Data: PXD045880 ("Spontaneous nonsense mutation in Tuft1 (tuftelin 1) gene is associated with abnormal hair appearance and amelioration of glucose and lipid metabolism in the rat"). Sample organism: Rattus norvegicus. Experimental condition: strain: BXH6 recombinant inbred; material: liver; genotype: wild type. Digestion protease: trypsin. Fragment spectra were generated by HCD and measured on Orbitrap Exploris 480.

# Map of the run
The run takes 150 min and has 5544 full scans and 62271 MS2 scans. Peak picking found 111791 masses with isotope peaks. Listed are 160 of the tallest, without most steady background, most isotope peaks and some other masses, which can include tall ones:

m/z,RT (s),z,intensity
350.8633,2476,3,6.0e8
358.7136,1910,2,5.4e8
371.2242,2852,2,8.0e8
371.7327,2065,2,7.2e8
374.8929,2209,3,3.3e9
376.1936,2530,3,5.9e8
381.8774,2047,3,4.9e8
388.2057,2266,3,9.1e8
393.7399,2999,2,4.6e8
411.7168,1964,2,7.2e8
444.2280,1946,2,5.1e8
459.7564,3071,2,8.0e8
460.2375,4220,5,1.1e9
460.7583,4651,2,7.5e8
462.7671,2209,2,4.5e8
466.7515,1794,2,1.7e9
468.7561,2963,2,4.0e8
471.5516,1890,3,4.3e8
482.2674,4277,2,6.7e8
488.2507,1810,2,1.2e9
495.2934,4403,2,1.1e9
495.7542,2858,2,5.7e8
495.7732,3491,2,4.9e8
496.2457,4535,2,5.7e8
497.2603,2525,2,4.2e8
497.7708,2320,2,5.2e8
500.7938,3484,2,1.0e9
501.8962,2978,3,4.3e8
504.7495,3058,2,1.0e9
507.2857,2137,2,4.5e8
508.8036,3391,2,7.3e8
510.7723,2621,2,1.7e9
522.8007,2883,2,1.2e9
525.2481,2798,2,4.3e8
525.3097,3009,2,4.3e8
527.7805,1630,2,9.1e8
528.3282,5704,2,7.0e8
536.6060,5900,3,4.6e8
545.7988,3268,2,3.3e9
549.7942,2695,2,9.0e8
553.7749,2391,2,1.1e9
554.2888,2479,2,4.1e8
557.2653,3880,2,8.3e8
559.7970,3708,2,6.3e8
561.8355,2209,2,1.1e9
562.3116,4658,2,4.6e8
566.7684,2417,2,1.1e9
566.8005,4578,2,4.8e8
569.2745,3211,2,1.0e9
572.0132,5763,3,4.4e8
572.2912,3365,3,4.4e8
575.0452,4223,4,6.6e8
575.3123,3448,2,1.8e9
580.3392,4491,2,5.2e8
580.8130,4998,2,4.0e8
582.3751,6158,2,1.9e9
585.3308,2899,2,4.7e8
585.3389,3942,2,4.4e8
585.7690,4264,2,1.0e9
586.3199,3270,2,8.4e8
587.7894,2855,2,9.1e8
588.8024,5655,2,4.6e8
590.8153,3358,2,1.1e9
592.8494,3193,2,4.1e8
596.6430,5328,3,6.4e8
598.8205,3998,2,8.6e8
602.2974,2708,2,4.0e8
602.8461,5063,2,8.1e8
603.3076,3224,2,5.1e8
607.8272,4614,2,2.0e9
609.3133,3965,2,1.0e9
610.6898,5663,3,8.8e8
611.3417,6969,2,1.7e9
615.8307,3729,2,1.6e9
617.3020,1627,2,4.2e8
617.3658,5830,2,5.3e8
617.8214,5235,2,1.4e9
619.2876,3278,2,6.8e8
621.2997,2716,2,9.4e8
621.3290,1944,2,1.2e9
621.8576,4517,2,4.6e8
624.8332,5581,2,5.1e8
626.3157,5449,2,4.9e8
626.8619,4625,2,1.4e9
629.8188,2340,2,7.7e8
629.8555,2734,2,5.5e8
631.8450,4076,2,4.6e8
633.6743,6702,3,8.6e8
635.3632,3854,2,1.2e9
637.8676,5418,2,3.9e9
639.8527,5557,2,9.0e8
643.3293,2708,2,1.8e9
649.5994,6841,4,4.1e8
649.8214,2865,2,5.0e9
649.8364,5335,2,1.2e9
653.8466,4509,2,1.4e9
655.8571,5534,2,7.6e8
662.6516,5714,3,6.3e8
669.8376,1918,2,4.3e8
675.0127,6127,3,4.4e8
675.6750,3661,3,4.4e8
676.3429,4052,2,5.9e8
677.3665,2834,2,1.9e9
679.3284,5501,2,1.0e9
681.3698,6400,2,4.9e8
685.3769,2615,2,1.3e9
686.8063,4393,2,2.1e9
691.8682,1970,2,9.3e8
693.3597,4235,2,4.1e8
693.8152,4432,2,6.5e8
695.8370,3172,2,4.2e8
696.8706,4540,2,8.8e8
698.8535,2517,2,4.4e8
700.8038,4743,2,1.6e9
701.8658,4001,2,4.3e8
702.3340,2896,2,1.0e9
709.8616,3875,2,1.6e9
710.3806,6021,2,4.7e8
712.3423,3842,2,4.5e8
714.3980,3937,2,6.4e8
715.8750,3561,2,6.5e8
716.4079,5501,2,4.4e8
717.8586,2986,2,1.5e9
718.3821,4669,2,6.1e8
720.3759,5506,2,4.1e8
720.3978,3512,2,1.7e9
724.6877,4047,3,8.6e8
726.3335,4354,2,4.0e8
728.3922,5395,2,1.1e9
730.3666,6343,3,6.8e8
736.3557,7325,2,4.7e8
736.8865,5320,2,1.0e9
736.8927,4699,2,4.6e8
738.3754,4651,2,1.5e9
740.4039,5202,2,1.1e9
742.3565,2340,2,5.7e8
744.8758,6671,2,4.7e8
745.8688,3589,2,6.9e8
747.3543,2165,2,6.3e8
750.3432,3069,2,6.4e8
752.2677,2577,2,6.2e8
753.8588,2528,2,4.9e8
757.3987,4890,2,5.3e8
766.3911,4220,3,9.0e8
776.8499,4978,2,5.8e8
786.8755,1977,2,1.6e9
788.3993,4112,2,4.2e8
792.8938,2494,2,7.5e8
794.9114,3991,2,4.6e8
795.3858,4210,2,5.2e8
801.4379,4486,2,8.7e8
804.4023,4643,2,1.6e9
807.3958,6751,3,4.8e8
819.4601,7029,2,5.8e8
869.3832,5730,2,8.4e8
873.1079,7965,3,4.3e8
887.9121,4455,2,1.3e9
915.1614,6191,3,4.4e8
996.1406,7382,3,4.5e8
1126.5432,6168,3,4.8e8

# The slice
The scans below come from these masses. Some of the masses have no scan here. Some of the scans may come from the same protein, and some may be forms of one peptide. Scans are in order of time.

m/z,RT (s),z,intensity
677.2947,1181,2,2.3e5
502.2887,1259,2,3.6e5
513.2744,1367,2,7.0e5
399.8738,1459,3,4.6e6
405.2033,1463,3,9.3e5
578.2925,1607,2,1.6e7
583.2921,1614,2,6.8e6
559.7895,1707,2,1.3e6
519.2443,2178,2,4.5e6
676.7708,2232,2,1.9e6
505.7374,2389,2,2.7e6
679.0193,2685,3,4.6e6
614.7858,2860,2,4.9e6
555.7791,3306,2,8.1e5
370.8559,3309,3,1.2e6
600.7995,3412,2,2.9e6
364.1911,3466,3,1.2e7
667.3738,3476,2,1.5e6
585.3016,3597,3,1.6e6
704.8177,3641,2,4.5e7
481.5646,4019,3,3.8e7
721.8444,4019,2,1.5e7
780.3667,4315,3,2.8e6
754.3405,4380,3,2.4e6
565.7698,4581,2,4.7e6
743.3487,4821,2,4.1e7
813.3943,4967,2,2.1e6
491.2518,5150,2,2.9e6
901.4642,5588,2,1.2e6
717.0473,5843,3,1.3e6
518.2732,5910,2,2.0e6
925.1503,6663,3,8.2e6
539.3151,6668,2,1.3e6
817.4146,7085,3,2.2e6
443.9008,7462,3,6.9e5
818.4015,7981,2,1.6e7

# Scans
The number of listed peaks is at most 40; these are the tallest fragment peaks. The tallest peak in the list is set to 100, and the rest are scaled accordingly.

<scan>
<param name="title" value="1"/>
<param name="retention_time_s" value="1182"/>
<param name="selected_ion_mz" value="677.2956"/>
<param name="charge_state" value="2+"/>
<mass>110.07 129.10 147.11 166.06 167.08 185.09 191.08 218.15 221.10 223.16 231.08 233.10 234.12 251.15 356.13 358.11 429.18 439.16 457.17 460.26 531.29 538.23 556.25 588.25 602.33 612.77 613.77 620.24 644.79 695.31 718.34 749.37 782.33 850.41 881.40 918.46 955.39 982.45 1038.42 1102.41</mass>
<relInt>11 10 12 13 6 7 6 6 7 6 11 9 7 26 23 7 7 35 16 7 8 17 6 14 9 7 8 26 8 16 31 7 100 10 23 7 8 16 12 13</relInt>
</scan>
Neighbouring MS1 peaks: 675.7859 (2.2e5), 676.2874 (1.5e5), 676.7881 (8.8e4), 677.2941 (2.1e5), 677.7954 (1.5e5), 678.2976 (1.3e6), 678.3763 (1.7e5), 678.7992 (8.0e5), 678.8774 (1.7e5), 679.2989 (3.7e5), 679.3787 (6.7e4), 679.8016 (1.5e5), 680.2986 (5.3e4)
Annotated peaks:
147.11 → y1 +K
460.26 → y4 +NAQ
531.29 → y5 +A
602.33 → y6 +A
749.37 → y7 +M(ox)
850.41 → y8 +T
612.77 → y11^2+ +MDQ
129.10 → y1-18
358.11 → b3-18
233.10 → a2
Peptide: EMDQTM(ox)AANAQK
Match confidence: 90%
Protein: UMP-CMP kinase (Cmpk1, Q4KM73)

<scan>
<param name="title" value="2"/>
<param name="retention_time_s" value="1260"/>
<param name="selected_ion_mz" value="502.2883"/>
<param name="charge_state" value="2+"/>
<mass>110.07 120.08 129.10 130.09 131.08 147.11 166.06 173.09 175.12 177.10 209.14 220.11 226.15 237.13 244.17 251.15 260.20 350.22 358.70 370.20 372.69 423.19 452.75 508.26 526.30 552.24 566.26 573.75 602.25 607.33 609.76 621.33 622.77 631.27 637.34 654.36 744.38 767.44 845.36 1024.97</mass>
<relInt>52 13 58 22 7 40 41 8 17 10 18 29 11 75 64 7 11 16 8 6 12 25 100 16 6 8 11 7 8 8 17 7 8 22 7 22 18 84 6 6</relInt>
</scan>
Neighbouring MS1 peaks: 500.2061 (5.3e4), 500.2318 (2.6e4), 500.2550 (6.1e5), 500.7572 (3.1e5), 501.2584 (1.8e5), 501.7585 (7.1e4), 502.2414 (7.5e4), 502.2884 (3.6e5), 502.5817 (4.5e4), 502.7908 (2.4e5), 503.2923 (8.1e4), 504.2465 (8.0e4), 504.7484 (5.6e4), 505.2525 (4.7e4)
Annotated peaks:
147.11 → y1 +K
260.20 → y2 +L
526.30 → y4 +EH
654.36 → y5 +Q
767.44 → y6 +L
452.75 → y7^2+ +H
237.13 → b2 +VH
350.22 → b3 +L
607.33 → b5 +QE
744.38 → b6 +H
372.69 → b6^2+
129.10 → y1-18
130.09 → y1-17
637.34 → y5-17
209.14 → a2
251.15 → int HL
110.07 → H immonium
Peptide: VHLQEHLK
Match confidence: 99%
Protein: Metaxin (Mtx3, A0ABK0LPS2)

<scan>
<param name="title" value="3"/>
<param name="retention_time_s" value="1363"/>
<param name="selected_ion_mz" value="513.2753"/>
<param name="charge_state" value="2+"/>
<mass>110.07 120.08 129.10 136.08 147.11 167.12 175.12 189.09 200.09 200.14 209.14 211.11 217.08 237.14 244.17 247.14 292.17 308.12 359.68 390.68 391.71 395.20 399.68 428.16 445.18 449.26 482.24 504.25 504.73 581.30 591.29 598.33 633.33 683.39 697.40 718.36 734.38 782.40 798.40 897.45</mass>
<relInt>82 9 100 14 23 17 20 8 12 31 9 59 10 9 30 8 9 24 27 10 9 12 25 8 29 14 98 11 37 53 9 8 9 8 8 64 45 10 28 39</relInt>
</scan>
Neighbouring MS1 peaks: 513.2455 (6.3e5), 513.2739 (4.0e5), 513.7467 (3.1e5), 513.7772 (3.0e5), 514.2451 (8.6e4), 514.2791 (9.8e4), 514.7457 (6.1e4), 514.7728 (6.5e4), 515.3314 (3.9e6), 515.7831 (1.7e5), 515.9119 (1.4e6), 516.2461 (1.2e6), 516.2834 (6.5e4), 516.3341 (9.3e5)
Annotated peaks:
147.11 → y1 +K
244.17 → y2 +P
633.33 → y5 +QFN
734.38 → y6 +T
897.45 → y7 +Y
292.17 → b2 +KY
129.10 → y1-18
120.08 → F immonium
136.08 → Y immonium
Peptide: KYTQFNPK
Match confidence: 99%
Protein: Bifunctional UDP-N-acetylglucosamine 2-epimerase/N-acetylmannosamine kinase (Gne, O35826)

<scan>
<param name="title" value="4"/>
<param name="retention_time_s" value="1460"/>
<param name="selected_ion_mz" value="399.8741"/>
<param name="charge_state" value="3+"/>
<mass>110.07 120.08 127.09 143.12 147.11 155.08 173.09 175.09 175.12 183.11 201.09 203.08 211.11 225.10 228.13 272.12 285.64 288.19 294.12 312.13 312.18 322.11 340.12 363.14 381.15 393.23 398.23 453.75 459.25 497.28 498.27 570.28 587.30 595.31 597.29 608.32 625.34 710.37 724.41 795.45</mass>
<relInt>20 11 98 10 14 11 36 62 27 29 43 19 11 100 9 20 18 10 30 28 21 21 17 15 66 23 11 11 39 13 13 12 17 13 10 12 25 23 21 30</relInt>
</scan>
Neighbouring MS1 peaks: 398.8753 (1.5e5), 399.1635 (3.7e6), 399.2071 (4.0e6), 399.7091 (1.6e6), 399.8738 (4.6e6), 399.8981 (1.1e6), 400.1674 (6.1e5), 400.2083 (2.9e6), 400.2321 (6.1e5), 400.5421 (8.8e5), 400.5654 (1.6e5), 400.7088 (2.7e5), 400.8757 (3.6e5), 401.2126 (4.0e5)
Annotated peaks:
147.11 → y1 +K
497.28 → y4 +NHV
625.34 → y5 +Q
724.41 → y6 +V
795.45 → y7 +A
398.23 → y7^2+
498.27 → y9^2+ +AE
203.08 → b2 +AM
608.32 → y5-17
453.75 → y8-18^2+
175.09 → a2
272.12 → int AEA
110.07 → H immonium
Peptide: AMAEAVQNHVK
Match confidence: 99%
Protein: Thioredoxin reductase 2, mitochondrial (Txnrd2, Q9Z0J5)

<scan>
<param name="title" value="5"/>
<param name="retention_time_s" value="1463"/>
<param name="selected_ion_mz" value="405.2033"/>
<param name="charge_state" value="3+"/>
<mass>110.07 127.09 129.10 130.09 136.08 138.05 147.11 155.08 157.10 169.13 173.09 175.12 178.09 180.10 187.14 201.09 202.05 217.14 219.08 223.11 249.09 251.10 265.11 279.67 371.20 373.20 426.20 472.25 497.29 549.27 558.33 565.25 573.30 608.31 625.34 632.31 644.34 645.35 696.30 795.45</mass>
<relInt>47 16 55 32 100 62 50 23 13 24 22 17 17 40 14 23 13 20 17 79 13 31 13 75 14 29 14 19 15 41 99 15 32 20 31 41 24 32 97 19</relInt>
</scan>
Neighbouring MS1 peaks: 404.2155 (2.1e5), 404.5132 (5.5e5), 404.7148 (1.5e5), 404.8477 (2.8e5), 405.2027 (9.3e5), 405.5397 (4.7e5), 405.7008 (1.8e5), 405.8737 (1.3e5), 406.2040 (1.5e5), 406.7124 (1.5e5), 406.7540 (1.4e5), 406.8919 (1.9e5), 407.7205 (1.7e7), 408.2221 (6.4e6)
Compared with scan 4, the neutral mass is about 15.99 Da heavier. Shared peaks include scan 4's y1, y4, y5 and y7. Shifted by that mass: that scan's b2 to 219.08.
Annotated peaks:
147.11 → y1 +K
497.29 → y4 +NHV
625.34 → y5 +Q
795.45 → y7 +AV
219.08 → b2 +AM(ox)
129.10 → y1-18
130.09 → y1-17
608.31 → y5-17
155.08 → b2-64
426.20 → b5-64
110.07 → H immonium
Peptide: AM(ox)AEAVQNHVK
Match confidence: 99%
Protein: Thioredoxin reductase 2, mitochondrial (Txnrd2, Q9Z0J5)
Likely interfering peptide: TM(ox)GC(mmts)LATTHSK (3+, m/z 404.51): b2 249.09, y3 371.20, y4 472.25, y5 573.30, y6 644.34

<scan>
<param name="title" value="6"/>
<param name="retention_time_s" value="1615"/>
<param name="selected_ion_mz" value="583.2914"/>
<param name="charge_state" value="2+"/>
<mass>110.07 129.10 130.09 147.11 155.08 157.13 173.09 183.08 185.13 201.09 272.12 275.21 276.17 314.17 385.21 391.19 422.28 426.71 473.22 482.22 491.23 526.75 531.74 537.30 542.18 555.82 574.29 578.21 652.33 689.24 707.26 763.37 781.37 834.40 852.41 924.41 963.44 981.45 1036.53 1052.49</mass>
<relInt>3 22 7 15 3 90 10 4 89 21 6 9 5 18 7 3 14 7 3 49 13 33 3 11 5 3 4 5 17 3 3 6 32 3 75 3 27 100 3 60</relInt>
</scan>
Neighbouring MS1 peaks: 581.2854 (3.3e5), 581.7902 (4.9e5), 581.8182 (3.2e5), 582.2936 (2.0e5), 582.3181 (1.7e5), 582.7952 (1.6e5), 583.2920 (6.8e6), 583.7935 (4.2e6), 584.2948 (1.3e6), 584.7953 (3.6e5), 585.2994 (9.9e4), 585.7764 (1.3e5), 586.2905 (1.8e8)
Annotated peaks:
147.11 → y1 +K
275.21 → y2 +K
422.28 → y3 +F
537.30 → y4 +D
652.33 → y5 +D
781.37 → y6 +E
391.19 → y6^2+
852.41 → y7 +A
426.71 → y7^2+
981.45 → y8 +E
491.23 → y8^2+
1052.49 → y9 +A
526.75 → y9^2+
185.13 → b2 +LA
314.17 → b3 +E
385.21 → b4 +A
129.10 → y1-18
130.09 → y1-17
763.37 → y6-18
834.40 → y7-18
963.44 → y8-18
482.22 → y8-18^2+
157.13 → a2
574.29 → p-18^2+
173.09 → int AE-28
183.08 → int AE-18
201.09 → int AE
272.12 → int AEA
276.17 → int FK
Peptide: LAEAEDDFKK
Match confidence: 99%
Protein: DnaJ homolog subfamily C member 3 (Dnajc3, Q9R0T3)

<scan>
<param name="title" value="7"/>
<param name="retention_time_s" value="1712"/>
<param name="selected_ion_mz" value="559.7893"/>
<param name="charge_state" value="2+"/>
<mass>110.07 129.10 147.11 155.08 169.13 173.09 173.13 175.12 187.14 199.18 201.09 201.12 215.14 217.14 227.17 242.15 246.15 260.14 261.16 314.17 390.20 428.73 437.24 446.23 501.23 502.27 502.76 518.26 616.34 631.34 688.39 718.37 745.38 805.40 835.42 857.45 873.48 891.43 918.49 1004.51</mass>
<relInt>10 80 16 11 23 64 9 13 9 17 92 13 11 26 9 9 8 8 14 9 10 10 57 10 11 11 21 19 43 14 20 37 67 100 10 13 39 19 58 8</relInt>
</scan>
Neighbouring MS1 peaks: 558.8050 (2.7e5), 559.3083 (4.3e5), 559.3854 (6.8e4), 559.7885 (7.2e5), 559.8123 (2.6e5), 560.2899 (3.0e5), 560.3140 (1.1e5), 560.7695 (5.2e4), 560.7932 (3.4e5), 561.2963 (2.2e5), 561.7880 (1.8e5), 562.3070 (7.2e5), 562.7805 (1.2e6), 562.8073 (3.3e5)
Annotated peaks:
147.11 → y1 +K
261.16 → y2 +N
390.20 → y3 +E
518.26 → y4 +Q
631.34 → y5 +I
718.37 → y6 +S
805.40 → y7 +S
918.49 → y8 +I
201.09 → b2 +AE
314.17 → b3 +I
129.10 → y1-18
501.23 → y4-17
173.09 → a2
173.13 → int IS-28
201.12 → int IS
242.15 → int IQ
Peptide: AEISSIQENK
Match confidence: 99%
Protein: Ankycorbin (Rai14, Q5U312)

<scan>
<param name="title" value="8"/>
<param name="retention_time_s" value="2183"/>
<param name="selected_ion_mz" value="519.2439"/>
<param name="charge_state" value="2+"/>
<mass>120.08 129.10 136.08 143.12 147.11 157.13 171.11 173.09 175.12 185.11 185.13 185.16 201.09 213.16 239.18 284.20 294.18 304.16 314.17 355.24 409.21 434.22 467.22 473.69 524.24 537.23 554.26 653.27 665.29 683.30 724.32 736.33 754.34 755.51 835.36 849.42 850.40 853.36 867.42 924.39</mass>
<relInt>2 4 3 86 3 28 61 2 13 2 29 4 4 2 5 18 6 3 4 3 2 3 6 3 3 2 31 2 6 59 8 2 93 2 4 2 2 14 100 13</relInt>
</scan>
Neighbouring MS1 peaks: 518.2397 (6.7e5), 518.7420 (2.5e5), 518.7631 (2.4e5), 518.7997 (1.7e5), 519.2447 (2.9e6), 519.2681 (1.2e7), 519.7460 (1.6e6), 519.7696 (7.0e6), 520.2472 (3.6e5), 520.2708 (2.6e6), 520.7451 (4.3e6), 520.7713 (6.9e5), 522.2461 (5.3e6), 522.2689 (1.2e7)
Relative to scan 6, the neutral mass is about 128.09 Da lighter. Recurring here: that scan's b2, b3 and y1. Moved by the same mass: scan 6's y3 to 294.18 (y2 here), y4 to 409.21 (y3 here), y5 to 524.24 (y4 here), y6 to 653.27 (y5 here), y7 to 724.32 (y6 here).
Annotated peaks:
147.11 → y1 +K
294.18 → y2 +F
409.21 → y3 +D
524.24 → y4 +D
653.27 → y5 +E
724.32 → y6 +A
853.36 → y7 +E
924.39 → y8 +A
185.13 → b2 +LA
314.17 → b3 +E
129.10 → y1-18
835.36 → y7-18
157.13 → a2
120.08 → F immonium
Peptide: LAEAEDDFK
Match confidence: 99%
Protein: DnaJ homolog subfamily C member 3 (Dnajc3, Q9R0T3)

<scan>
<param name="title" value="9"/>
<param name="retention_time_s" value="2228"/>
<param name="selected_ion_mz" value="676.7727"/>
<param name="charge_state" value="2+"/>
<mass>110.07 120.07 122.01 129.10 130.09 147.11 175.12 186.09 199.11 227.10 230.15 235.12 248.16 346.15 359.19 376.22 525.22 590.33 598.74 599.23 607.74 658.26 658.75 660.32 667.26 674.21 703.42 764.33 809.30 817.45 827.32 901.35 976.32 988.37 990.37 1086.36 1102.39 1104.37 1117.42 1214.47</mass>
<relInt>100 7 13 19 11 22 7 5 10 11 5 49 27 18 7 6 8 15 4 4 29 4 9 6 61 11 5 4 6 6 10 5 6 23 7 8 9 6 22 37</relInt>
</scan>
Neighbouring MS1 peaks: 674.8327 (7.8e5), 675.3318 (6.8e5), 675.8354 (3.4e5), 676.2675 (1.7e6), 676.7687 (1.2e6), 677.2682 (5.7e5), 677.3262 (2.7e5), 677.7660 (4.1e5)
Annotated peaks:
147.11 → y1 +K
248.16 → y2 +T
376.22 → y3 +Q
525.22 → y4 +C(mmts)
674.21 → y5 +C(mmts)
901.35 → y7 +NL
988.37 → y8 +S
1117.42 → y9 +E
1214.47 → y10 +P
607.74 → y10^2+
235.12 → b2 +HP
827.32 → b7
976.32 → b8 +C(mmts)
1104.37 → b9 +Q
129.10 → y1-18
130.09 → y1-17
230.15 → y2-18
359.19 → y3-17
598.74 → y10-18^2+
346.15 → b3-18
809.30 → b7-18
1086.36 → b9-18
667.26 → p-18^2+
199.11 → int PE-28
227.10 → int PE
110.07 → H immonium
Peptide: HPESNLC(mmts)C(mmts)QTK at M+1
Match confidence: 90%
Protein: Alcohol dehydrogenase 1 (Adh1, P06757)

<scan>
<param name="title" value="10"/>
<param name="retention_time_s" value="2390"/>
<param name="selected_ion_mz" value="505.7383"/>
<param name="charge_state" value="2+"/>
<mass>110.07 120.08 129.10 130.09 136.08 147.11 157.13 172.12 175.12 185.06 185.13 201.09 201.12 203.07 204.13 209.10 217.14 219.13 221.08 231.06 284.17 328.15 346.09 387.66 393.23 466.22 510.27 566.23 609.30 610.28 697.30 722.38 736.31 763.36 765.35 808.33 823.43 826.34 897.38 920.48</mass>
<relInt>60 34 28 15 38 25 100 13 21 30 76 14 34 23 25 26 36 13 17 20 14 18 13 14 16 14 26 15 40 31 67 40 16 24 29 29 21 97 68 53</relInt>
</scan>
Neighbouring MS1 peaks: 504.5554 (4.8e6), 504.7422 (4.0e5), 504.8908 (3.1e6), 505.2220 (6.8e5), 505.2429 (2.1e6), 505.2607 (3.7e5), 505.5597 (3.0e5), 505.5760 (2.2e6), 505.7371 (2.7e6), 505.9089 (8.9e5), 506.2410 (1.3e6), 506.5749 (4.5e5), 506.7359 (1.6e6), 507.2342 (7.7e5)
Annotated peaks:
147.11 → y1 +K
204.13 → y2 +G
466.22 → y4 +C(mmts)L
697.30 → y7 +SGS
826.34 → y8 +E
897.38 → y9 +A
185.13 → b2 +LA
129.10 → y1-18
130.09 → y1-17
808.33 → y8-18
157.13 → a2
201.09 → int AE
Peptide: LAESGSC(mmts)LGK
Match confidence: 99%
Protein: FAD synthase (rCG_62600, A6J6F7)
Likely interfering peptide: VC(mmts)HAHPTLSEAFR (3+, m/z 505.24): y1 175.12, y3 393.23, y5 609.30, y6 722.38, y7 823.43, y8 920.48

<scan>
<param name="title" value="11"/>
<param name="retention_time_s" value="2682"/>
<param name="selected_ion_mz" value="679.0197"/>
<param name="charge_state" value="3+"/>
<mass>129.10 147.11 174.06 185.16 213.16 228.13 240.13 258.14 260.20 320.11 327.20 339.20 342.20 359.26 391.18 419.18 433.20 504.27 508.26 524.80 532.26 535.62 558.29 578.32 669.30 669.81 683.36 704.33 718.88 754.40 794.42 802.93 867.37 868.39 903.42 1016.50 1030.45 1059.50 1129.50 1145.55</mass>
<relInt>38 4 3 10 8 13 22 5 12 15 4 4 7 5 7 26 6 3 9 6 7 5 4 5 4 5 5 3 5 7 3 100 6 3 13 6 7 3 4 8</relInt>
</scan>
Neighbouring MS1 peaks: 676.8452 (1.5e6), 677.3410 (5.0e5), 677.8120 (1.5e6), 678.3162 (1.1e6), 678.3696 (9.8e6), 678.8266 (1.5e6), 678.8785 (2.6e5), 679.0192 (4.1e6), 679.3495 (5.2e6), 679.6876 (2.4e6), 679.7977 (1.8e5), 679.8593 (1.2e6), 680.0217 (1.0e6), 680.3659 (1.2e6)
Annotated peaks:
524.80 → y10^2+
683.36 → y13^2+ +STE
718.88 → y14^2+ +A
754.40 → y15^2+ +A
802.93 → y16^2+ +P
535.62 → y16^3+
578.32 → y17^3+ +K
174.06 → b1 +(ac)-M
794.42 → y16-17^2+
240.13 → int PAA
339.20 → int PALG
Peptide: (ac)-MEKPAASTEPQGPRPALGR
Match confidence: 90%
Protein: StAR-related lipid transfer domain containing 10 (Stard10, Q5BJN1)

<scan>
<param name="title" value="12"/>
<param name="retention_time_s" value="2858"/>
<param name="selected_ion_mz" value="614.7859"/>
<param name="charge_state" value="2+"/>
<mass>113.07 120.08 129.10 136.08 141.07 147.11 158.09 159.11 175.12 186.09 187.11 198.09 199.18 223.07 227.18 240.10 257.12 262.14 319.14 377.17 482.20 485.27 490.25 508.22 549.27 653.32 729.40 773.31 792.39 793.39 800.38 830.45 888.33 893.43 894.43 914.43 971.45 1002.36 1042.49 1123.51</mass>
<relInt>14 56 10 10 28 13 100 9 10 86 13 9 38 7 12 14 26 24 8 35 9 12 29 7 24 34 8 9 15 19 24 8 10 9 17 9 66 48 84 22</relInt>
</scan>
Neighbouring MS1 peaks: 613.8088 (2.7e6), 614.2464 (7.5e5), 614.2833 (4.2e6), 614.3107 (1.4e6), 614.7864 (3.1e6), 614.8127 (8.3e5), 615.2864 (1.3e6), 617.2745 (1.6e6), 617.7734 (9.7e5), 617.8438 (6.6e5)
Annotated peaks:
175.12 → y1 +R
773.31 → y6
888.33 → y7 +D
1002.36 → y8 +N
227.18 → b2 +II
158.09 → y1-17
199.18 → a2
136.08 → Y immonium
Peptide: IINDNATYC(mmts)R
Match confidence: 90%
Protein: Nucleolar protein 56 (Nop56, F7FCF9)

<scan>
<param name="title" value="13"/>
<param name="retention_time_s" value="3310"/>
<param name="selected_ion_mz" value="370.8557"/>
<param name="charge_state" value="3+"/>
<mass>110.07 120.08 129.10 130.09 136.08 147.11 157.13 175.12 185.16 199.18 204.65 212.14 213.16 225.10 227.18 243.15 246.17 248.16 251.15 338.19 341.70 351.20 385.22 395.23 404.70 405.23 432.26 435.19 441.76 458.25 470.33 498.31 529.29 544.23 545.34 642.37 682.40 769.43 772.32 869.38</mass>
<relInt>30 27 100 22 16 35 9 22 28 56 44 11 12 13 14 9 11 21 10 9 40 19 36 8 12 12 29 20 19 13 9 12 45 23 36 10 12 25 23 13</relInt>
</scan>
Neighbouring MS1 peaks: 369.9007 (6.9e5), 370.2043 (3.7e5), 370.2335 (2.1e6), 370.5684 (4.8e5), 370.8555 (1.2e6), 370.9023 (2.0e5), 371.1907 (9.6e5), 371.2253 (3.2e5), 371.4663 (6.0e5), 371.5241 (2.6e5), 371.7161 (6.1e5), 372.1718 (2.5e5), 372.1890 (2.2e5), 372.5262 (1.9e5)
Annotated peaks:
147.11 → y1 +K
248.16 → y2 +T
395.23 → y3 +F
544.23 → y4 +C(mmts)
772.32 → y6 +PM
869.38 → y7 +P
435.19 → y7^2+
129.10 → y1-18
130.09 → y1-17
120.08 → F immonium
Peptide: IKPPMC(mmts)FTK
Match confidence: 99%
Protein: Ethanolamine-phosphate phospho-lyase (Etnppl, M0R7F6)
Likely interfering peptide: LLISHLSGIR (3+, m/z 370.23): y1 175.12, b2 227.18, y4 432.26, y5 545.34, y6 682.40, y7 769.43

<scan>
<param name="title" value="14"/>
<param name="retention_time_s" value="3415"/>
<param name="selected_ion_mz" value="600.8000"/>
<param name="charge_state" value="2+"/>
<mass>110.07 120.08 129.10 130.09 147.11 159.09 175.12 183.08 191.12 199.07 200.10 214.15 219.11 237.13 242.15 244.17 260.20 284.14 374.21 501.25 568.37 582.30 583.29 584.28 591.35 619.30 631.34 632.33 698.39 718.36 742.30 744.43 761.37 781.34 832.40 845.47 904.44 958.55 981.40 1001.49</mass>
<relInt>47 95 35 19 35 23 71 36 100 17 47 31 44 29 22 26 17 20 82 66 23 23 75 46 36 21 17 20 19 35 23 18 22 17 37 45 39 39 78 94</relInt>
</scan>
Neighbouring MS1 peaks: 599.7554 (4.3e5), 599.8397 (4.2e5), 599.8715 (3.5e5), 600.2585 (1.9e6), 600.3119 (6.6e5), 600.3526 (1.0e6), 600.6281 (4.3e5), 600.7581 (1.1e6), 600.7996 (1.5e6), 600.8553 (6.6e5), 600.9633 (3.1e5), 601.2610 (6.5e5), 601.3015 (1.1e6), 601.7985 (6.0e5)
Annotated peaks:
147.11 → y1 +K
260.20 → y2 +L
619.30 → y5 +DED
718.36 → y6 +V
904.44 → y7 +W
1001.49 → y8 +P
501.25 → y8^2+
200.10 → b2 +AQ
582.30 → b5 +PWV
129.10 → y1-18
130.09 → y1-17
183.08 → b2-17
742.30 → int PWVDED
159.09 → W immonium
Peptide: AQPWVDEDLK
Match confidence: 99%
Protein: Iodotyrosine deiodinase 1 (Iyd, Q5BK17)

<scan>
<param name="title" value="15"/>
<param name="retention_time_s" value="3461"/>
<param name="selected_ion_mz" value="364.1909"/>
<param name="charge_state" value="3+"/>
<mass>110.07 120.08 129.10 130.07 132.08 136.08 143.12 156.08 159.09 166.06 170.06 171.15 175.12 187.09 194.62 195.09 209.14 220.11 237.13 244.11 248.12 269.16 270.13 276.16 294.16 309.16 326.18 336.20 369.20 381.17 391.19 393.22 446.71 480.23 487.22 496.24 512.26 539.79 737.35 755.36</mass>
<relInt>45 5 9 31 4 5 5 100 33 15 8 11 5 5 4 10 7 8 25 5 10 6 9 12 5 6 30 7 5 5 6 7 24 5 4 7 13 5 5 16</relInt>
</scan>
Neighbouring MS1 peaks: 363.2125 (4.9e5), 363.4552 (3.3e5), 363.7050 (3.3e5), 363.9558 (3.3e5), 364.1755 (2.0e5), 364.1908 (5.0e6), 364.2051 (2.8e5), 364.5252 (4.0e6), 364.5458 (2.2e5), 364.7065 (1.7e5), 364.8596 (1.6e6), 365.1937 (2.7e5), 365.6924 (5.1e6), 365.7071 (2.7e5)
Annotated peaks:
156.08 → y1 +H
269.16 → y2 +I
326.18 → y3 +G
512.26 → y4 +W
755.36 → y6 +GW
446.71 → y7^2+ +H
496.24 → y8^2+ +V
336.20 → b3 +VVH
393.22 → b4 +G
171.15 → a2
195.09 → int HG
209.14 → int VH-28
237.13 → int VH
244.11 → int GW
294.16 → int VHG
381.17 → int HGW
480.23 → int VHGW
110.07 → H immonium
159.09 → W immonium
Peptide: VVHGWWGIH
Match confidence: 99%
Protein: Starch-binding domain-containing protein 1 (Stbd1, Q5FVN1)

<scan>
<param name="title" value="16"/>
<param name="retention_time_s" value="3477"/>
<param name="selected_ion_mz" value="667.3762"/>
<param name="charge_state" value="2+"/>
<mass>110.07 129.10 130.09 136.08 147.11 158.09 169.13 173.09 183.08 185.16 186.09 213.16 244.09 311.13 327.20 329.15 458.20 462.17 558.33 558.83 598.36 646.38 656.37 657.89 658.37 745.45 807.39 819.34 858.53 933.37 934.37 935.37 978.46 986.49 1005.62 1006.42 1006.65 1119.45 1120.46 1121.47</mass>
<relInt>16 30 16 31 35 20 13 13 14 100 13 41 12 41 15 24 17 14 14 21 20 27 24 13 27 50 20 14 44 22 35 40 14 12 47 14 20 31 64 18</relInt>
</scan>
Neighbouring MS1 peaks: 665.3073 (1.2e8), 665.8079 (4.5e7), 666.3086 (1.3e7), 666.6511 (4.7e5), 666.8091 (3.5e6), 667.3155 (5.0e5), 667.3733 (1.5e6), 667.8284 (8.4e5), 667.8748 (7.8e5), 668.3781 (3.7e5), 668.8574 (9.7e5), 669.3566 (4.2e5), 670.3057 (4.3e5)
Annotated peaks:
147.11 → y1 +K
646.38 → y5
745.45 → y6 +V
858.53 → y7 +L
329.15 → b3 +EAQ
129.10 → y1-18
130.09 → y1-17
558.33 → y9-18^2+
183.08 → b2-18
311.13 → b3-18
458.20 → b4-18
173.09 → a2
658.37 → p-18^2+
Peptide: EAQFLVEELKK
Match confidence: 99%
Protein: Cytochrome P450 2E1 (Cyp2e1, P05182)

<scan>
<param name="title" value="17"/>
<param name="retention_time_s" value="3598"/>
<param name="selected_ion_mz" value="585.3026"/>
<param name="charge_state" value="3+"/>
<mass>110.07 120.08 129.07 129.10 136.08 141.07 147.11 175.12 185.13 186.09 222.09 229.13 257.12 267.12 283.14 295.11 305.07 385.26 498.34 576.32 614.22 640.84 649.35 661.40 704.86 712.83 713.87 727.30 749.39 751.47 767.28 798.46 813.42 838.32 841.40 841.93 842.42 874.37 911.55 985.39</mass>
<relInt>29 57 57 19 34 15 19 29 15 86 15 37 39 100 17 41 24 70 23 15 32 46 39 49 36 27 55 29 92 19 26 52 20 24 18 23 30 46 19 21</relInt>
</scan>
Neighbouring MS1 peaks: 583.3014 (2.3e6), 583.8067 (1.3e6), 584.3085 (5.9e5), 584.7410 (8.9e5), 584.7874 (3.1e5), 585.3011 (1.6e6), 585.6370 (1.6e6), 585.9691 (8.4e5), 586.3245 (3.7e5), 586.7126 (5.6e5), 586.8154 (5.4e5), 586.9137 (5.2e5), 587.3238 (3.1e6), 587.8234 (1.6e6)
Annotated peaks:
175.12 → y1 +R
385.26 → y3 +PI
498.34 → y4 +I
661.40 → y5 +Y
798.46 → y6 +H
911.55 → y7 +L
649.35 → y10^2+ +QEE
713.87 → y11^2+ +E
749.39 → y12^2+ +A
813.42 → y14^2+ +GA
841.93 → y15^2+ +G
129.07 → b2 +AG
186.09 → b3 +G
257.12 → b4 +A
640.84 → y10-17^2+
704.86 → y11-18^2+
229.13 → a4
110.07 → H immonium
136.08 → Y immonium
842.42 → y15^2+ iso1
Peptide: AGGAAEQEELHYIPIR
Match confidence: 99%
Protein: Serine/threonine-protein kinase Nek9 (Nek9, A0A8I6AQL7)

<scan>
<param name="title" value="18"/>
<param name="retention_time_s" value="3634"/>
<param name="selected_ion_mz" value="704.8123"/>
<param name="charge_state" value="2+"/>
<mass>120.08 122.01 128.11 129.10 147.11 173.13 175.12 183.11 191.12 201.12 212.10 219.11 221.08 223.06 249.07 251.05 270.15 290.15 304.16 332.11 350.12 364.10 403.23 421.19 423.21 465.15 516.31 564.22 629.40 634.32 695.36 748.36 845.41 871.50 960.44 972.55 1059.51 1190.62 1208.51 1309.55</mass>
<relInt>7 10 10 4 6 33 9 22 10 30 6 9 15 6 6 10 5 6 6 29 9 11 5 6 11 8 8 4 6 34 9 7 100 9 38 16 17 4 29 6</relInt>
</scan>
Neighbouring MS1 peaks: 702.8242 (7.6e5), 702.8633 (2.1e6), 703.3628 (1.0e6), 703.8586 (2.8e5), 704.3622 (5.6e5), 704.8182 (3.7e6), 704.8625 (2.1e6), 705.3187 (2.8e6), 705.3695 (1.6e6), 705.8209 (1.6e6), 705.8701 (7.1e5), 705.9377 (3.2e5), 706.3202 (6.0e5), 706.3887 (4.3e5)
Annotated peaks:
147.11 → y1 +K
634.32 → y5
748.36 → y6 +N
845.41 → y7 +P
423.21 → y7^2+
960.44 → y8 +D
1059.51 → y9 +V
1208.51 → y10 +C(mmts)
1309.55 → y11 +T
201.12 → b2 +VT
350.12 → b3 +C(mmts)
564.22 → b5 +VD
129.10 → y1-18
183.11 → b2-18
332.11 → b3-18
173.13 → a2
212.10 → int PN
221.08 → int C(mmts)V-28
223.06 → int TC(mmts)-28
249.07 → int C(mmts)V
251.05 → int TC(mmts)
364.10 → int C(mmts)VD
465.15 → int TC(mmts)VD
120.08 → F immonium
Peptide: VTC(mmts)VDPNPNFEK
Match confidence: 90%
Protein: Thiol S-methyltransferase TMT1B (Tmt1b, Q562C4)
Likely interfering peptide: AFAM(ox)TNQILVER (2+, m/z 704.86): y1 175.12, b2 219.11, b3 290.15, y2 304.16, y3 403.23, y4 516.31, y5 629.40, y7 871.50, y8 972.55, y10 1190.62

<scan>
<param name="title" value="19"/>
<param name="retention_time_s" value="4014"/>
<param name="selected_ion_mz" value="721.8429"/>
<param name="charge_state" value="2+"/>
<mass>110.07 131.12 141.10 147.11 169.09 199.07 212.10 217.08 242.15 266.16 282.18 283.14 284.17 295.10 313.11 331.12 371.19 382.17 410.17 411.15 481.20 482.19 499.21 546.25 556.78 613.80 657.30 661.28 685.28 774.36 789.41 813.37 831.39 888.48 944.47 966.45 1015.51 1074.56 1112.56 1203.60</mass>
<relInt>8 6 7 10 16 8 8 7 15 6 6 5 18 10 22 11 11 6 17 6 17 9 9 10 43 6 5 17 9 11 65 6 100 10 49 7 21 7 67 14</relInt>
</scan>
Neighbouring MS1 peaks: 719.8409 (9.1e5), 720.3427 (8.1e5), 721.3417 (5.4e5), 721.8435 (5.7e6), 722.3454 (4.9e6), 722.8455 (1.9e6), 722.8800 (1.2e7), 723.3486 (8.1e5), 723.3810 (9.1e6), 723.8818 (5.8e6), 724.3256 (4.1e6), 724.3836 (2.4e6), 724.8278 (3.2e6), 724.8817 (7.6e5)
Annotated peaks:
284.17 → y2 +HK
546.25 → y4 +C(mmts)L
661.28 → y5 +D
774.36 → y6 +I
831.39 → y7 +G
944.47 → y8 +L
1015.51 → y9 +A
1112.56 → y10 +P
556.78 → y10^2+
613.80 → y11^2+ +N
217.08 → b2 +ES
331.12 → b3 +N
499.21 → b5 +PA
266.16 → y2-18
813.37 → y7-18
313.11 → b3-18
410.17 → b4-18
411.15 → b4-17
481.20 → b5-18
482.19 → b5-17
212.10 → int NP
242.15 → int ALG
282.18 → int PAL
283.14 → int NPA
Peptide: ESNPALGIDC(mmts)LHK
Match confidence: 99%
Protein: T-complex protein 1 subunit epsilon (Cct5, Q68FQ0)

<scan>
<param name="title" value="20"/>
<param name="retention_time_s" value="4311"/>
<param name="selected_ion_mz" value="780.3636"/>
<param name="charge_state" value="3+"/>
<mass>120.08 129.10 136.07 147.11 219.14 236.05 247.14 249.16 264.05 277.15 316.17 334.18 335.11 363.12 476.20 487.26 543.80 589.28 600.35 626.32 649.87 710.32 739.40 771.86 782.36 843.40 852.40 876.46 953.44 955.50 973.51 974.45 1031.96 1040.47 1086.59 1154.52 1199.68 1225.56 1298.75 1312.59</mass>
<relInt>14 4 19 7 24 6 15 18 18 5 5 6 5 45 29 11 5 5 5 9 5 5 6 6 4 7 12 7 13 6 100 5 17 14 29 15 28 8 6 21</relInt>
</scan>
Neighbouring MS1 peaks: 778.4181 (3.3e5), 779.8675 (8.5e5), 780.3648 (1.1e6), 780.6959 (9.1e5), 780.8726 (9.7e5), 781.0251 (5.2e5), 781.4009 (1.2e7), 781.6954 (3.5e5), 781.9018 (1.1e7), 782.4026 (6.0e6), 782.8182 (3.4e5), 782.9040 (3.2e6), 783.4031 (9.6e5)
Annotated peaks:
843.40 → y15^2+
974.45 → y17^2+ +C(mmts)I
1031.96 → y18^2+ +D
277.15 → b2 +YL
249.16 → a2
Peptide: YLDC(mmts)INNVAHVGHC(mmts)HPEVVK
Match confidence: 60%
Protein: Ethanolamine-phosphate phospho-lyase (Etnppl, M0R7F6), if the peptide is right
Likely interfering peptide: VFSANSTAAC(mmts)TELAK (2+, m/z 779.87): b2 247.14, b3 334.18, y6 710.32, y8 852.40, y9 953.44, y10 1040.47, y11 1154.52, y12 1225.56, y13 1312.59

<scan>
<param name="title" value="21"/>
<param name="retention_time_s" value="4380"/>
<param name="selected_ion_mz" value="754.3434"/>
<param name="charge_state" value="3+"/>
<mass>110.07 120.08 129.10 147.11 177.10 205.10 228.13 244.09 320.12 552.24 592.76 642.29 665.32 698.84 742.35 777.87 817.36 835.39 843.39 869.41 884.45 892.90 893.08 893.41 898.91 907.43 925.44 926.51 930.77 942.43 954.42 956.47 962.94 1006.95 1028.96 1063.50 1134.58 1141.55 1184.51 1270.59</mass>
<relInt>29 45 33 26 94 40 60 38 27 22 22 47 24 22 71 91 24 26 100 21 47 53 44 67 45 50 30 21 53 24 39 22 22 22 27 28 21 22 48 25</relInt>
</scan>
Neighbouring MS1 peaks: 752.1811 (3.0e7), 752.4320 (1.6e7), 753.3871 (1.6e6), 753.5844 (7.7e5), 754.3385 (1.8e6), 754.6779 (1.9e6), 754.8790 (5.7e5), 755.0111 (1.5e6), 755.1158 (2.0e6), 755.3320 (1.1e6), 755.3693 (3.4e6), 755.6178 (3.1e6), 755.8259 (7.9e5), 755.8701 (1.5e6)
Annotated peaks:
817.36 → y7
954.42 → y8 +H
1184.51 → y10 +TE
592.76 → y10^2+
642.29 → y11^2+ +V
698.84 → y12^2+ +L
742.35 → y13^2+ +S
777.87 → y14^2+ +A
843.39 → y15^2+ +M
907.43 → y16^2+ +Q
1028.96 → y18^2+ +DQ
205.10 → b2 +GF
320.12 → b3 +D
898.91 → y16-17^2+
962.94 → y17-17^2+
177.10 → a2
244.09 → int DQ
110.07 → H immonium
120.08 → F immonium
Peptide: GFDQQMASLVTEHMESHGTR
Match confidence: 99%
Protein: Thioredoxin reductase 2, mitochondrial (Txnrd2, Q9Z0J5)

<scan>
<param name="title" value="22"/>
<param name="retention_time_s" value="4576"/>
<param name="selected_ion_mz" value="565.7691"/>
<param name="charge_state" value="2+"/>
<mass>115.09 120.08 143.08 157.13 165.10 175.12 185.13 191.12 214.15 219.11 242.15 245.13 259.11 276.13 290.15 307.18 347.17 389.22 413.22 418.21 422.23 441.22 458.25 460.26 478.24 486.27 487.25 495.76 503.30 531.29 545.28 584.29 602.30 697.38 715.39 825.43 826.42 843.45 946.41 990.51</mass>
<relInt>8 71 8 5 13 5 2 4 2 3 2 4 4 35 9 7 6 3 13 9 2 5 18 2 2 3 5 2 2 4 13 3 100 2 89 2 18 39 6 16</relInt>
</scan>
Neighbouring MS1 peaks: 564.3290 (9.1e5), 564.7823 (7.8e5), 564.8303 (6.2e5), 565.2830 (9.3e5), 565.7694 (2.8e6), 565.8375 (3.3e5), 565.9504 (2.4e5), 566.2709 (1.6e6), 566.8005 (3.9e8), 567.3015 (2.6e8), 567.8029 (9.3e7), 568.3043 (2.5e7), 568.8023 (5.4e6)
Annotated peaks:
175.12 → y1 +R
946.41 → y8
185.13 → b2 +AI
157.13 → a2
120.08 → F immonium
Peptide: AISSDMFFGR
Match confidence: 60%
Protein: ADP-ribosylation factor GTPase-activating protein 2 (Arfgap2, Q3MID3), if the peptide is right

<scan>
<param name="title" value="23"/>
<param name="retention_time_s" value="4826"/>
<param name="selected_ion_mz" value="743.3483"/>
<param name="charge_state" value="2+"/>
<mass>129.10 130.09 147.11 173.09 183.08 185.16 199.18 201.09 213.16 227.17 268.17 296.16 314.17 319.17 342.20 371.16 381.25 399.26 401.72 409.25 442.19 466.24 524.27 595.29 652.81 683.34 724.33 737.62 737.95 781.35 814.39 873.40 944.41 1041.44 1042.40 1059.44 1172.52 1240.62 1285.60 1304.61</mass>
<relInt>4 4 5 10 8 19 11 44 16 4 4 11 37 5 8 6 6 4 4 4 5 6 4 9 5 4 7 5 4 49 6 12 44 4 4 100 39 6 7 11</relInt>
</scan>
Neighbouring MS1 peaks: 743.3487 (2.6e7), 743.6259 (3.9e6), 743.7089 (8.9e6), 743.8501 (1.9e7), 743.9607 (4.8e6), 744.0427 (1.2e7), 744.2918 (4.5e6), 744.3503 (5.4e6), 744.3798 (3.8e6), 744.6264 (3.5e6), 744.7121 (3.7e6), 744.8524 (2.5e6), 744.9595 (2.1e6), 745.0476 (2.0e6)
Annotated peaks:
319.17 → y3 +SGR
466.24 → y4 +F
595.29 → y5 +E
724.33 → y6 +E
781.35 → y7 +G
944.41 → y8 +Y
1059.44 → y9 +D
1172.52 → y10 +I
1285.60 → y11 +L
201.09 → b2 +EA
314.17 → b3 +L
1041.44 → y9-18
183.08 → b2-18
296.16 → b3-18
409.25 → b4-18
524.27 → b5-18
873.40 → b8-18
173.09 → a2
199.18 → int LI-28
227.17 → int LI
342.20 → int LID
Peptide: EALIDYGEEFSGR
Match confidence: 99%
Protein: Cytochrome P450 2C12, female-specific (Cyp2c12, P11510)

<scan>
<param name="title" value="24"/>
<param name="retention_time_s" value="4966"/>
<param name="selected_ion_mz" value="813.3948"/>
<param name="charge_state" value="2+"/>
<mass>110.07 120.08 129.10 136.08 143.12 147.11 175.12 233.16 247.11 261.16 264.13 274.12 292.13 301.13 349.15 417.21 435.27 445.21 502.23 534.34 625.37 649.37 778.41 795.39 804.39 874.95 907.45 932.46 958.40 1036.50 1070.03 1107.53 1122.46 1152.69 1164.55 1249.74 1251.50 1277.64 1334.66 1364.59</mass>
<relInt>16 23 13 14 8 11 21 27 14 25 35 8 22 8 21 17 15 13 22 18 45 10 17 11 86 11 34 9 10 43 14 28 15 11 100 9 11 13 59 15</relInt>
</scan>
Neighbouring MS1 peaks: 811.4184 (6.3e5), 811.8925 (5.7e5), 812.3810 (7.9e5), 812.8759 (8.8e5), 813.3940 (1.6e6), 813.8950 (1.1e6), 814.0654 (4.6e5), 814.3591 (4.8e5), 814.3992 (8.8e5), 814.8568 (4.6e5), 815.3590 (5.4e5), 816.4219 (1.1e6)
Annotated peaks:
175.12 → y1 +R
435.27 → y3 +FI
534.34 → y4 +V
649.37 → y5 +D
778.41 → y6 +E
907.45 → y7 +E
1036.50 → y8 +E
1107.53 → y9 +A
1164.55 → y10 +G
1277.64 → y11 +L
1334.66 → y12 +G
292.13 → b2 +QY
349.15 → b3 +G
274.12 → b2-18
445.21 → b4-17
502.23 → b5-17
264.13 → a2
804.39 → p-18^2+
233.16 → int FI-28
261.16 → int FI
120.08 → F immonium
136.08 → Y immonium
Peptide: QYGLGAEEEDVFIR
Match confidence: 99%
Protein: Peroxisomal biogenesis factor 11 gamma (Pex11g, D4AEJ6)

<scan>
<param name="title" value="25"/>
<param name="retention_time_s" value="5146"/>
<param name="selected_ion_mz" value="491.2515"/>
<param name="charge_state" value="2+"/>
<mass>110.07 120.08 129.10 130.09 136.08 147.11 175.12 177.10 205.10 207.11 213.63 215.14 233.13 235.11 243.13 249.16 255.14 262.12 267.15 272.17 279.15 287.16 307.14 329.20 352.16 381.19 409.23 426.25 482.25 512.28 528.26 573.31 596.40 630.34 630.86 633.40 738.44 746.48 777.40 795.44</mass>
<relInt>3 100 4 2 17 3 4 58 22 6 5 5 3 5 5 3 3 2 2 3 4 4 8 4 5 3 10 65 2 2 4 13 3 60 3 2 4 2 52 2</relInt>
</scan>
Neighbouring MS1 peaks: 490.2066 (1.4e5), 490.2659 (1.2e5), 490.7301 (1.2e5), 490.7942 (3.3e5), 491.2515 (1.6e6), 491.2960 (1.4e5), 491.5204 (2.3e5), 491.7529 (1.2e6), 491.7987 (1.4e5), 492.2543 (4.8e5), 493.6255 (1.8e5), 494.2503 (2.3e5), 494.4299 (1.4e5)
Annotated peaks:
175.12 → y1 +R
272.17 → y2 +P
329.20 → y3 +G
426.25 → y4 +P
213.63 → y4^2+
573.31 → y5 +F
287.16 → y5^2+
630.34 → y6 +G
777.40 → y7 +F
205.10 → b2 +GF
352.16 → b3 +F
255.14 → y2-17
177.10 → a2
482.25 → p-18^2+
120.08 → F immonium
Peptide: GFFGFPGPR
Match confidence: 99%
Protein: HCLS1-associated protein X-1 (Hax1, Q7TSE9)

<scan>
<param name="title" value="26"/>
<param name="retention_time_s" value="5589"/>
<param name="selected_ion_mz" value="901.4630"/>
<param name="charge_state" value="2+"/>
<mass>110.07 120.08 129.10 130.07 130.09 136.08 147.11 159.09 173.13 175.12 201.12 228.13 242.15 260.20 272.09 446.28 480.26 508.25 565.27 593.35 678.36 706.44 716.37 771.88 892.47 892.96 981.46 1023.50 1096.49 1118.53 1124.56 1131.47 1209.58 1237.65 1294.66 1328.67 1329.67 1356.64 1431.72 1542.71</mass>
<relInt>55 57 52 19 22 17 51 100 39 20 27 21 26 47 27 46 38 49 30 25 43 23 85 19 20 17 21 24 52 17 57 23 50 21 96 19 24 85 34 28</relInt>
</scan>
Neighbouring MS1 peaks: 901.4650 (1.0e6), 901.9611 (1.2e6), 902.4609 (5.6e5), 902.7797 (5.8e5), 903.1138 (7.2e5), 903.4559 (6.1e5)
Annotated peaks:
147.11 → y1 +K
260.20 → y2 +L
446.28 → y3 +W
593.35 → y4 +F
706.44 → y5 +I
1124.56 → y9
1237.65 → y10 +I
1294.66 → y11 +G
1431.72 → y12 +H
716.37 → y12^2+
242.15 → b3 +GAL
508.25 → b5 +EH
565.27 → b6 +G
678.36 → b7 +I
981.46 → b10 +TSD
1096.49 → b11 +D
1209.58 → b12 +I
1356.64 → b13 +F
1542.71 → b14 +W
771.88 → b14^2+
129.10 → y1-18
130.09 → y1-17
480.26 → a5
892.96 → p-17^2+
110.07 → H immonium
120.08 → F immonium
159.09 → W immonium
Peptide: GALEHGITSDDIFWLK
Match confidence: 99%
Protein: Thioredoxin reductase 2, mitochondrial (Txnrd2, Q9Z0J5)

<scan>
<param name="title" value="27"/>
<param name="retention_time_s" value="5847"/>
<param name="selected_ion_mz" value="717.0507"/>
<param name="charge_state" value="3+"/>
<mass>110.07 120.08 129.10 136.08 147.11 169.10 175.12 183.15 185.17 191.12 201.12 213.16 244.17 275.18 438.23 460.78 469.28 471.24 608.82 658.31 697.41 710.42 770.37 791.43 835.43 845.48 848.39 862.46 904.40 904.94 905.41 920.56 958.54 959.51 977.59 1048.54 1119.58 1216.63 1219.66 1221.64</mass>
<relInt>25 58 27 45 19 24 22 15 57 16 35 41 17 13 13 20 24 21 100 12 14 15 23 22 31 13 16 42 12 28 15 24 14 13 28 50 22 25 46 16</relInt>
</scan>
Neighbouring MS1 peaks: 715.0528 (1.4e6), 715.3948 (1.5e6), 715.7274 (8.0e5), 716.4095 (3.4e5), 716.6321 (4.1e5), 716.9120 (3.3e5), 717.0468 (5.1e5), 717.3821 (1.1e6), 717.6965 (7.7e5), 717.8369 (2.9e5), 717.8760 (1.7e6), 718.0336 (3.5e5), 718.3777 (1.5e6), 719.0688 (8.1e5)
Annotated peaks:
147.11 → y1 +K
244.17 → y2 +P
469.28 → y4 +PQ
710.42 → y6 +LQ
920.56 → y8 +PL
460.78 → y8^2+
977.59 → y9 +G
658.31 → b6
129.10 → y1-18
201.12 → a2
Peptide: DLDSQVSQEGLGPLLQPQPK
Match confidence: 90%
Protein: HCLS1-associated protein X-1 (Hax1, Q7TSE9)

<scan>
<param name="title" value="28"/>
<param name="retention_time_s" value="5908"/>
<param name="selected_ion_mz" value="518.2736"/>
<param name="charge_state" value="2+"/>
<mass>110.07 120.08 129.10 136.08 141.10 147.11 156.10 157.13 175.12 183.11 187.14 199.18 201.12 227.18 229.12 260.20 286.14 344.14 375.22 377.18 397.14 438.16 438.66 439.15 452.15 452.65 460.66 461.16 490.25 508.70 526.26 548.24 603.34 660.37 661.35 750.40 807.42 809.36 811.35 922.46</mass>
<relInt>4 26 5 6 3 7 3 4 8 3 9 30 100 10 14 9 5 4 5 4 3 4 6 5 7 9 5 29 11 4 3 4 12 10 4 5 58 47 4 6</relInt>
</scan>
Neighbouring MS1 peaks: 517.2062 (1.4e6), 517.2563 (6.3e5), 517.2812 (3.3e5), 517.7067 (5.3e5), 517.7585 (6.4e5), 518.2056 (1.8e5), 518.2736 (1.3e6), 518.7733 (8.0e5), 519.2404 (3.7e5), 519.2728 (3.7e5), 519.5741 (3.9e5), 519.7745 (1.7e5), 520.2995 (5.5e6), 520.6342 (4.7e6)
Annotated peaks:
147.11 → y1 +K
260.20 → y2 +L
375.22 → y3 +D
490.25 → y4 +D
603.34 → y5 +L
750.40 → y6 +F
807.42 → y7 +G
229.12 → b2 +DI
286.14 → b3 +G
129.10 → y1-18
201.12 → a2
344.14 → int LDD
120.08 → F immonium
Peptide: DIGFLDDLK
Match confidence: 99%
Protein: tRNA pseudouridine(55) synthase (Pus10, A0A0G2K0U8)

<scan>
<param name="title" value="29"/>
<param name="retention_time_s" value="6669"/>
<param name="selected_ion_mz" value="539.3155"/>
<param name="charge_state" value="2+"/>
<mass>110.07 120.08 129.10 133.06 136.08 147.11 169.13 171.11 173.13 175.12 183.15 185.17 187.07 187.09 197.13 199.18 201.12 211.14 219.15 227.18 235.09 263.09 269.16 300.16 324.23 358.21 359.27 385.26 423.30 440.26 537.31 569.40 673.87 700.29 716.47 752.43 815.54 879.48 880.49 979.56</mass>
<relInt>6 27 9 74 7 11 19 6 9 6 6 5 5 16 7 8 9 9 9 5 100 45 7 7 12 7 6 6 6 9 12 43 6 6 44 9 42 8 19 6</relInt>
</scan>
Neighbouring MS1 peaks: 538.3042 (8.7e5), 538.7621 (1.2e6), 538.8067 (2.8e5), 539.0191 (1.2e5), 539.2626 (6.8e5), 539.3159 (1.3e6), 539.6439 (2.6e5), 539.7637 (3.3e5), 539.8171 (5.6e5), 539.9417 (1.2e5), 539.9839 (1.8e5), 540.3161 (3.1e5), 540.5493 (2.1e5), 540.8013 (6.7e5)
Annotated peaks:
147.11 → y1 +K
359.27 → y3 +IV
569.40 → y5 +PL
716.47 → y6 +F
815.54 → y7 +V
263.09 → b2 +C(mmts)L
129.10 → y1-18
235.09 → a2
183.15 → int PL-28
199.18 → int LI-28
211.14 → int PL
227.18 → int LI
324.23 → int PLI
358.21 → int FPL
423.30 → int PLIV
120.08 → F immonium
Peptide: C(mmts)LVFPLIVK
Match confidence: 99%
Protein: OXA1L, mitochondrial inner membrane protein (Oxa1l, D3ZRH1)

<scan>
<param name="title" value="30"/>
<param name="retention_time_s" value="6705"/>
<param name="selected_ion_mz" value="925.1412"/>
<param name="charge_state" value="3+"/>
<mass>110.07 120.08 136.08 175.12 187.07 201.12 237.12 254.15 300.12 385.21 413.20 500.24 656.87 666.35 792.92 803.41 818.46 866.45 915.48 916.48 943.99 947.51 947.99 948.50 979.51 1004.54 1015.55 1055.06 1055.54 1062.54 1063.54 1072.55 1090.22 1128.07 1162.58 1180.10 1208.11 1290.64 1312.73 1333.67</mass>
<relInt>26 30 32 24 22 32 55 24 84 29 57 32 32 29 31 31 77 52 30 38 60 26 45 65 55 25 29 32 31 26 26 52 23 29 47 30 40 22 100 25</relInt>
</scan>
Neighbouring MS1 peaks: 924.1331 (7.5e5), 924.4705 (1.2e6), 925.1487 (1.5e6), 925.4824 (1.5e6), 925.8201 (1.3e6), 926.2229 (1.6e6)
Annotated peaks:
666.35 → y6
803.41 → y7 +H
916.48 → y8 +L
1015.55 → y9 +V
1312.73 → y12 +PTV
656.87 → y12^2+
792.92 → y15^2+ +GSQ
866.45 → y16^2+ +F
947.99 → y17^2+ +Y
1004.54 → y18^2+ +L
1055.06 → y19^2+ +T
237.12 → a2
254.15 → int GPV
110.07 → H immonium
120.08 → F immonium
136.08 → Y immonium
948.50 → y17^2+ iso1
Peptide: TYGPVFTLYFGSQPTVVLHGYEAVK
Match confidence: 90%
Protein: Cytochrome P450 2C12, female-specific (Cyp2c12, P11510)

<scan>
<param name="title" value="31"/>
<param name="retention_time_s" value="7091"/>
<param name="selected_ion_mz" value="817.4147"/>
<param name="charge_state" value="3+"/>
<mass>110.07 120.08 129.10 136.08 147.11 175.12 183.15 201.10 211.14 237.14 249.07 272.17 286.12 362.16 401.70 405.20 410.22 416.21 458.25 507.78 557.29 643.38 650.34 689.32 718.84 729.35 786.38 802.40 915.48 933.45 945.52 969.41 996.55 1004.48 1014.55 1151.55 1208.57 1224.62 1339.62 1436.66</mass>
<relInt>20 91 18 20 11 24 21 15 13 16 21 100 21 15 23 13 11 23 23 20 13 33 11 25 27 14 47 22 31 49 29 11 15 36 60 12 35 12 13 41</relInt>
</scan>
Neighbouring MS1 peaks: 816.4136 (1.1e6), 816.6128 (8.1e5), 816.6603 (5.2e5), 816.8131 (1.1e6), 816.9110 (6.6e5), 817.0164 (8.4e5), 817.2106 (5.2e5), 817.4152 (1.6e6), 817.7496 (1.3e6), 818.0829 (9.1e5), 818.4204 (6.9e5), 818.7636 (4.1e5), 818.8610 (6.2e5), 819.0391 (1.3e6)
Annotated peaks:
175.12 → y1 +R
729.35 → y5
786.38 → y6 +G
933.45 → y7 +F
1004.48 → y8 +A
1151.55 → y9 +F
1208.57 → y10 +G
1339.62 → y11 +M
1436.66 → y12 +P
718.84 → y12^2+
689.32 → b5
802.40 → b6 +I
401.70 → b6^2+
915.48 → b7 +L
458.25 → b7^2+
1014.55 → b8 +V
507.78 → b8^2+
650.34 → b11^2+ +PMG
996.55 → b8-18
1224.62 → b10-18
237.14 → int VH
286.12 → int PMG
110.07 → H immonium
120.08 → F immonium
136.08 → Y immonium
Peptide: EHWVHILVPMGFAFGYYLDR
Match confidence: 99%
Protein: NADH dehydrogenase [ubiquinone] 1 beta subcomplex subunit 1 (Ndufb1, P0DN35)

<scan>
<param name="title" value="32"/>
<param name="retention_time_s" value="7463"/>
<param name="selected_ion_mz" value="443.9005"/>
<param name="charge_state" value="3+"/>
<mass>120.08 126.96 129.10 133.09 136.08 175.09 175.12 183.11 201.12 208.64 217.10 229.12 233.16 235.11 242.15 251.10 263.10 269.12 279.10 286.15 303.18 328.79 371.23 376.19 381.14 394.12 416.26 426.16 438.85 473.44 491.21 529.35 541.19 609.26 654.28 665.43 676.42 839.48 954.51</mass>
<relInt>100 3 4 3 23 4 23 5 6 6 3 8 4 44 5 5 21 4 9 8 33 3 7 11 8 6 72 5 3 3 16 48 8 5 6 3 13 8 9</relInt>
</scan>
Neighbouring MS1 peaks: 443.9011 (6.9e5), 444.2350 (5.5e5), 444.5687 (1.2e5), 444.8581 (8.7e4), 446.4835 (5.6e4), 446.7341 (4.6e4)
Annotated peaks:
175.12 → y1 +R
303.18 → y2 +Q
416.26 → y3 +I
208.64 → y3^2+
529.35 → y4 +L
676.42 → y5 +F
839.48 → y6 +Y
954.51 → y7 +D
263.10 → b2 +DF
376.19 → b3 +I
491.21 → b4 +D
654.28 → b5 +Y
286.15 → y2-17
235.11 → a2
201.12 → int ID-28
229.12 → int ID
242.15 → int IQ
251.10 → int DY-28
279.10 → int DY
426.16 → int DYF
120.08 → F immonium
136.08 → Y immonium
Peptide: DFIDYFLIQR
Match confidence: 99%
Protein: Cytochrome P450 2C12, female-specific (Cyp2c12, P11510)

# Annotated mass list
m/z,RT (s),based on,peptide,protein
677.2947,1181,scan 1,EMDQTM(ox)AANAQK,Cmpk1
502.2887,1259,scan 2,VHLQEHLK,Mtx3
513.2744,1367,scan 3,KYTQFNPK,Gne
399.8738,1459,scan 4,AMAEAVQNHVK,Txnrd2
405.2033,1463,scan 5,AM(ox)AEAVQNHVK,Txnrd2
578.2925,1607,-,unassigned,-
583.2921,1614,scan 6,LAEAEDDFKK,Dnajc3
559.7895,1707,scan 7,AEISSIQENK,Rai14
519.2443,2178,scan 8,LAEAEDDFK,Dnajc3
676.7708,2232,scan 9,HPESNLC(mmts)C(mmts)QTK at M+1,Adh1
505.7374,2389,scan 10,LAESGSC(mmts)LGK,FAD synthase (A6J6F7)
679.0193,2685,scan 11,(ac)-MEKPAASTEPQGPRPALGR,Stard10
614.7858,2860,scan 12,IINDNATYC(mmts)R,Nop56
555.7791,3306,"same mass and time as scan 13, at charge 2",IKPPMC(mmts)FTK,Etnppl
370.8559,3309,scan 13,IKPPMC(mmts)FTK,Etnppl
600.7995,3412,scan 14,AQPWVDEDLK,Iyd
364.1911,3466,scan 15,VVHGWWGIH,Stbd1
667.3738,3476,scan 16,EAQFLVEELKK,Cyp2e1
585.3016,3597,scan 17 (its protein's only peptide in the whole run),AGGAAEQEELHYIPIR,Nek9 (rests on one peptide)
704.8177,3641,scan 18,VTC(mmts)VDPNPNFEK,Tmt1b
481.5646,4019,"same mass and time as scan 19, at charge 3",ESNPALGIDC(mmts)LHK,Cct5
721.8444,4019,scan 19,ESNPALGIDC(mmts)LHK,Cct5
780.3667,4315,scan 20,YLDC(mmts)INNVAHVGHC(mmts)HPEVVK (uncertain),"Etnppl, if the peptide is right"
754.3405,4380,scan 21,GFDQQMASLVTEHMESHGTR,Txnrd2
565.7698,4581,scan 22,AISSDMFFGR (uncertain),"Arfgap2, if the peptide is right"
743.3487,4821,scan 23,EALIDYGEEFSGR,Cyp2c12
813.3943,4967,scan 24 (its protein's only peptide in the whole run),QYGLGAEEEDVFIR,Pex11g (rests on one peptide)
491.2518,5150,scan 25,GFFGFPGPR,Hax1
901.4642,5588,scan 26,GALEHGITSDDIFWLK,Txnrd2
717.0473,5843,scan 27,DLDSQVSQEGLGPLLQPQPK,Hax1
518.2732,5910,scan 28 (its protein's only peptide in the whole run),DIGFLDDLK,Pus10 (rests on one peptide)
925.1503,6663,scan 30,TYGPVFTLYFGSQPTVVLHGYEAVK,Cyp2c12
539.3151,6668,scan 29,C(mmts)LVFPLIVK,Oxa1l
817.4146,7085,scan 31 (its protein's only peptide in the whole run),EHWVHILVPMGFAFGYYLDR,Ndufb1 (rests on one peptide)
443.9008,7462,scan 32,DFIDYFLIQR,Cyp2c12
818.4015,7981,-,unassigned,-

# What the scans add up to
- Scans 4, 5, 21 and 26: 3 peptides of Thioredoxin reductase 2, mitochondrial (Txnrd2, Q9Z0J5). These scans cover residues 129-139, 202-217 and 257-276 of its 526 residues.
- Scans 6 and 8: 2 peptides of DnaJ homolog subfamily C member 3 (Dnajc3, Q9R0T3). These scans cover residues 121-130 of its 504 residues.
- Scans 23, 30 and 32: 3 peptides of Cytochrome P450 2C12, female-specific (Cyp2c12, P11510). These scans cover residues 60-97 and 262-271 of its 490 residues.
- Scans 25 and 27: 2 peptides of HCLS1-associated protein X-1 (Hax1, Q7TSE9). These scans cover residues 9-17 and 185-204 of its 278 residues.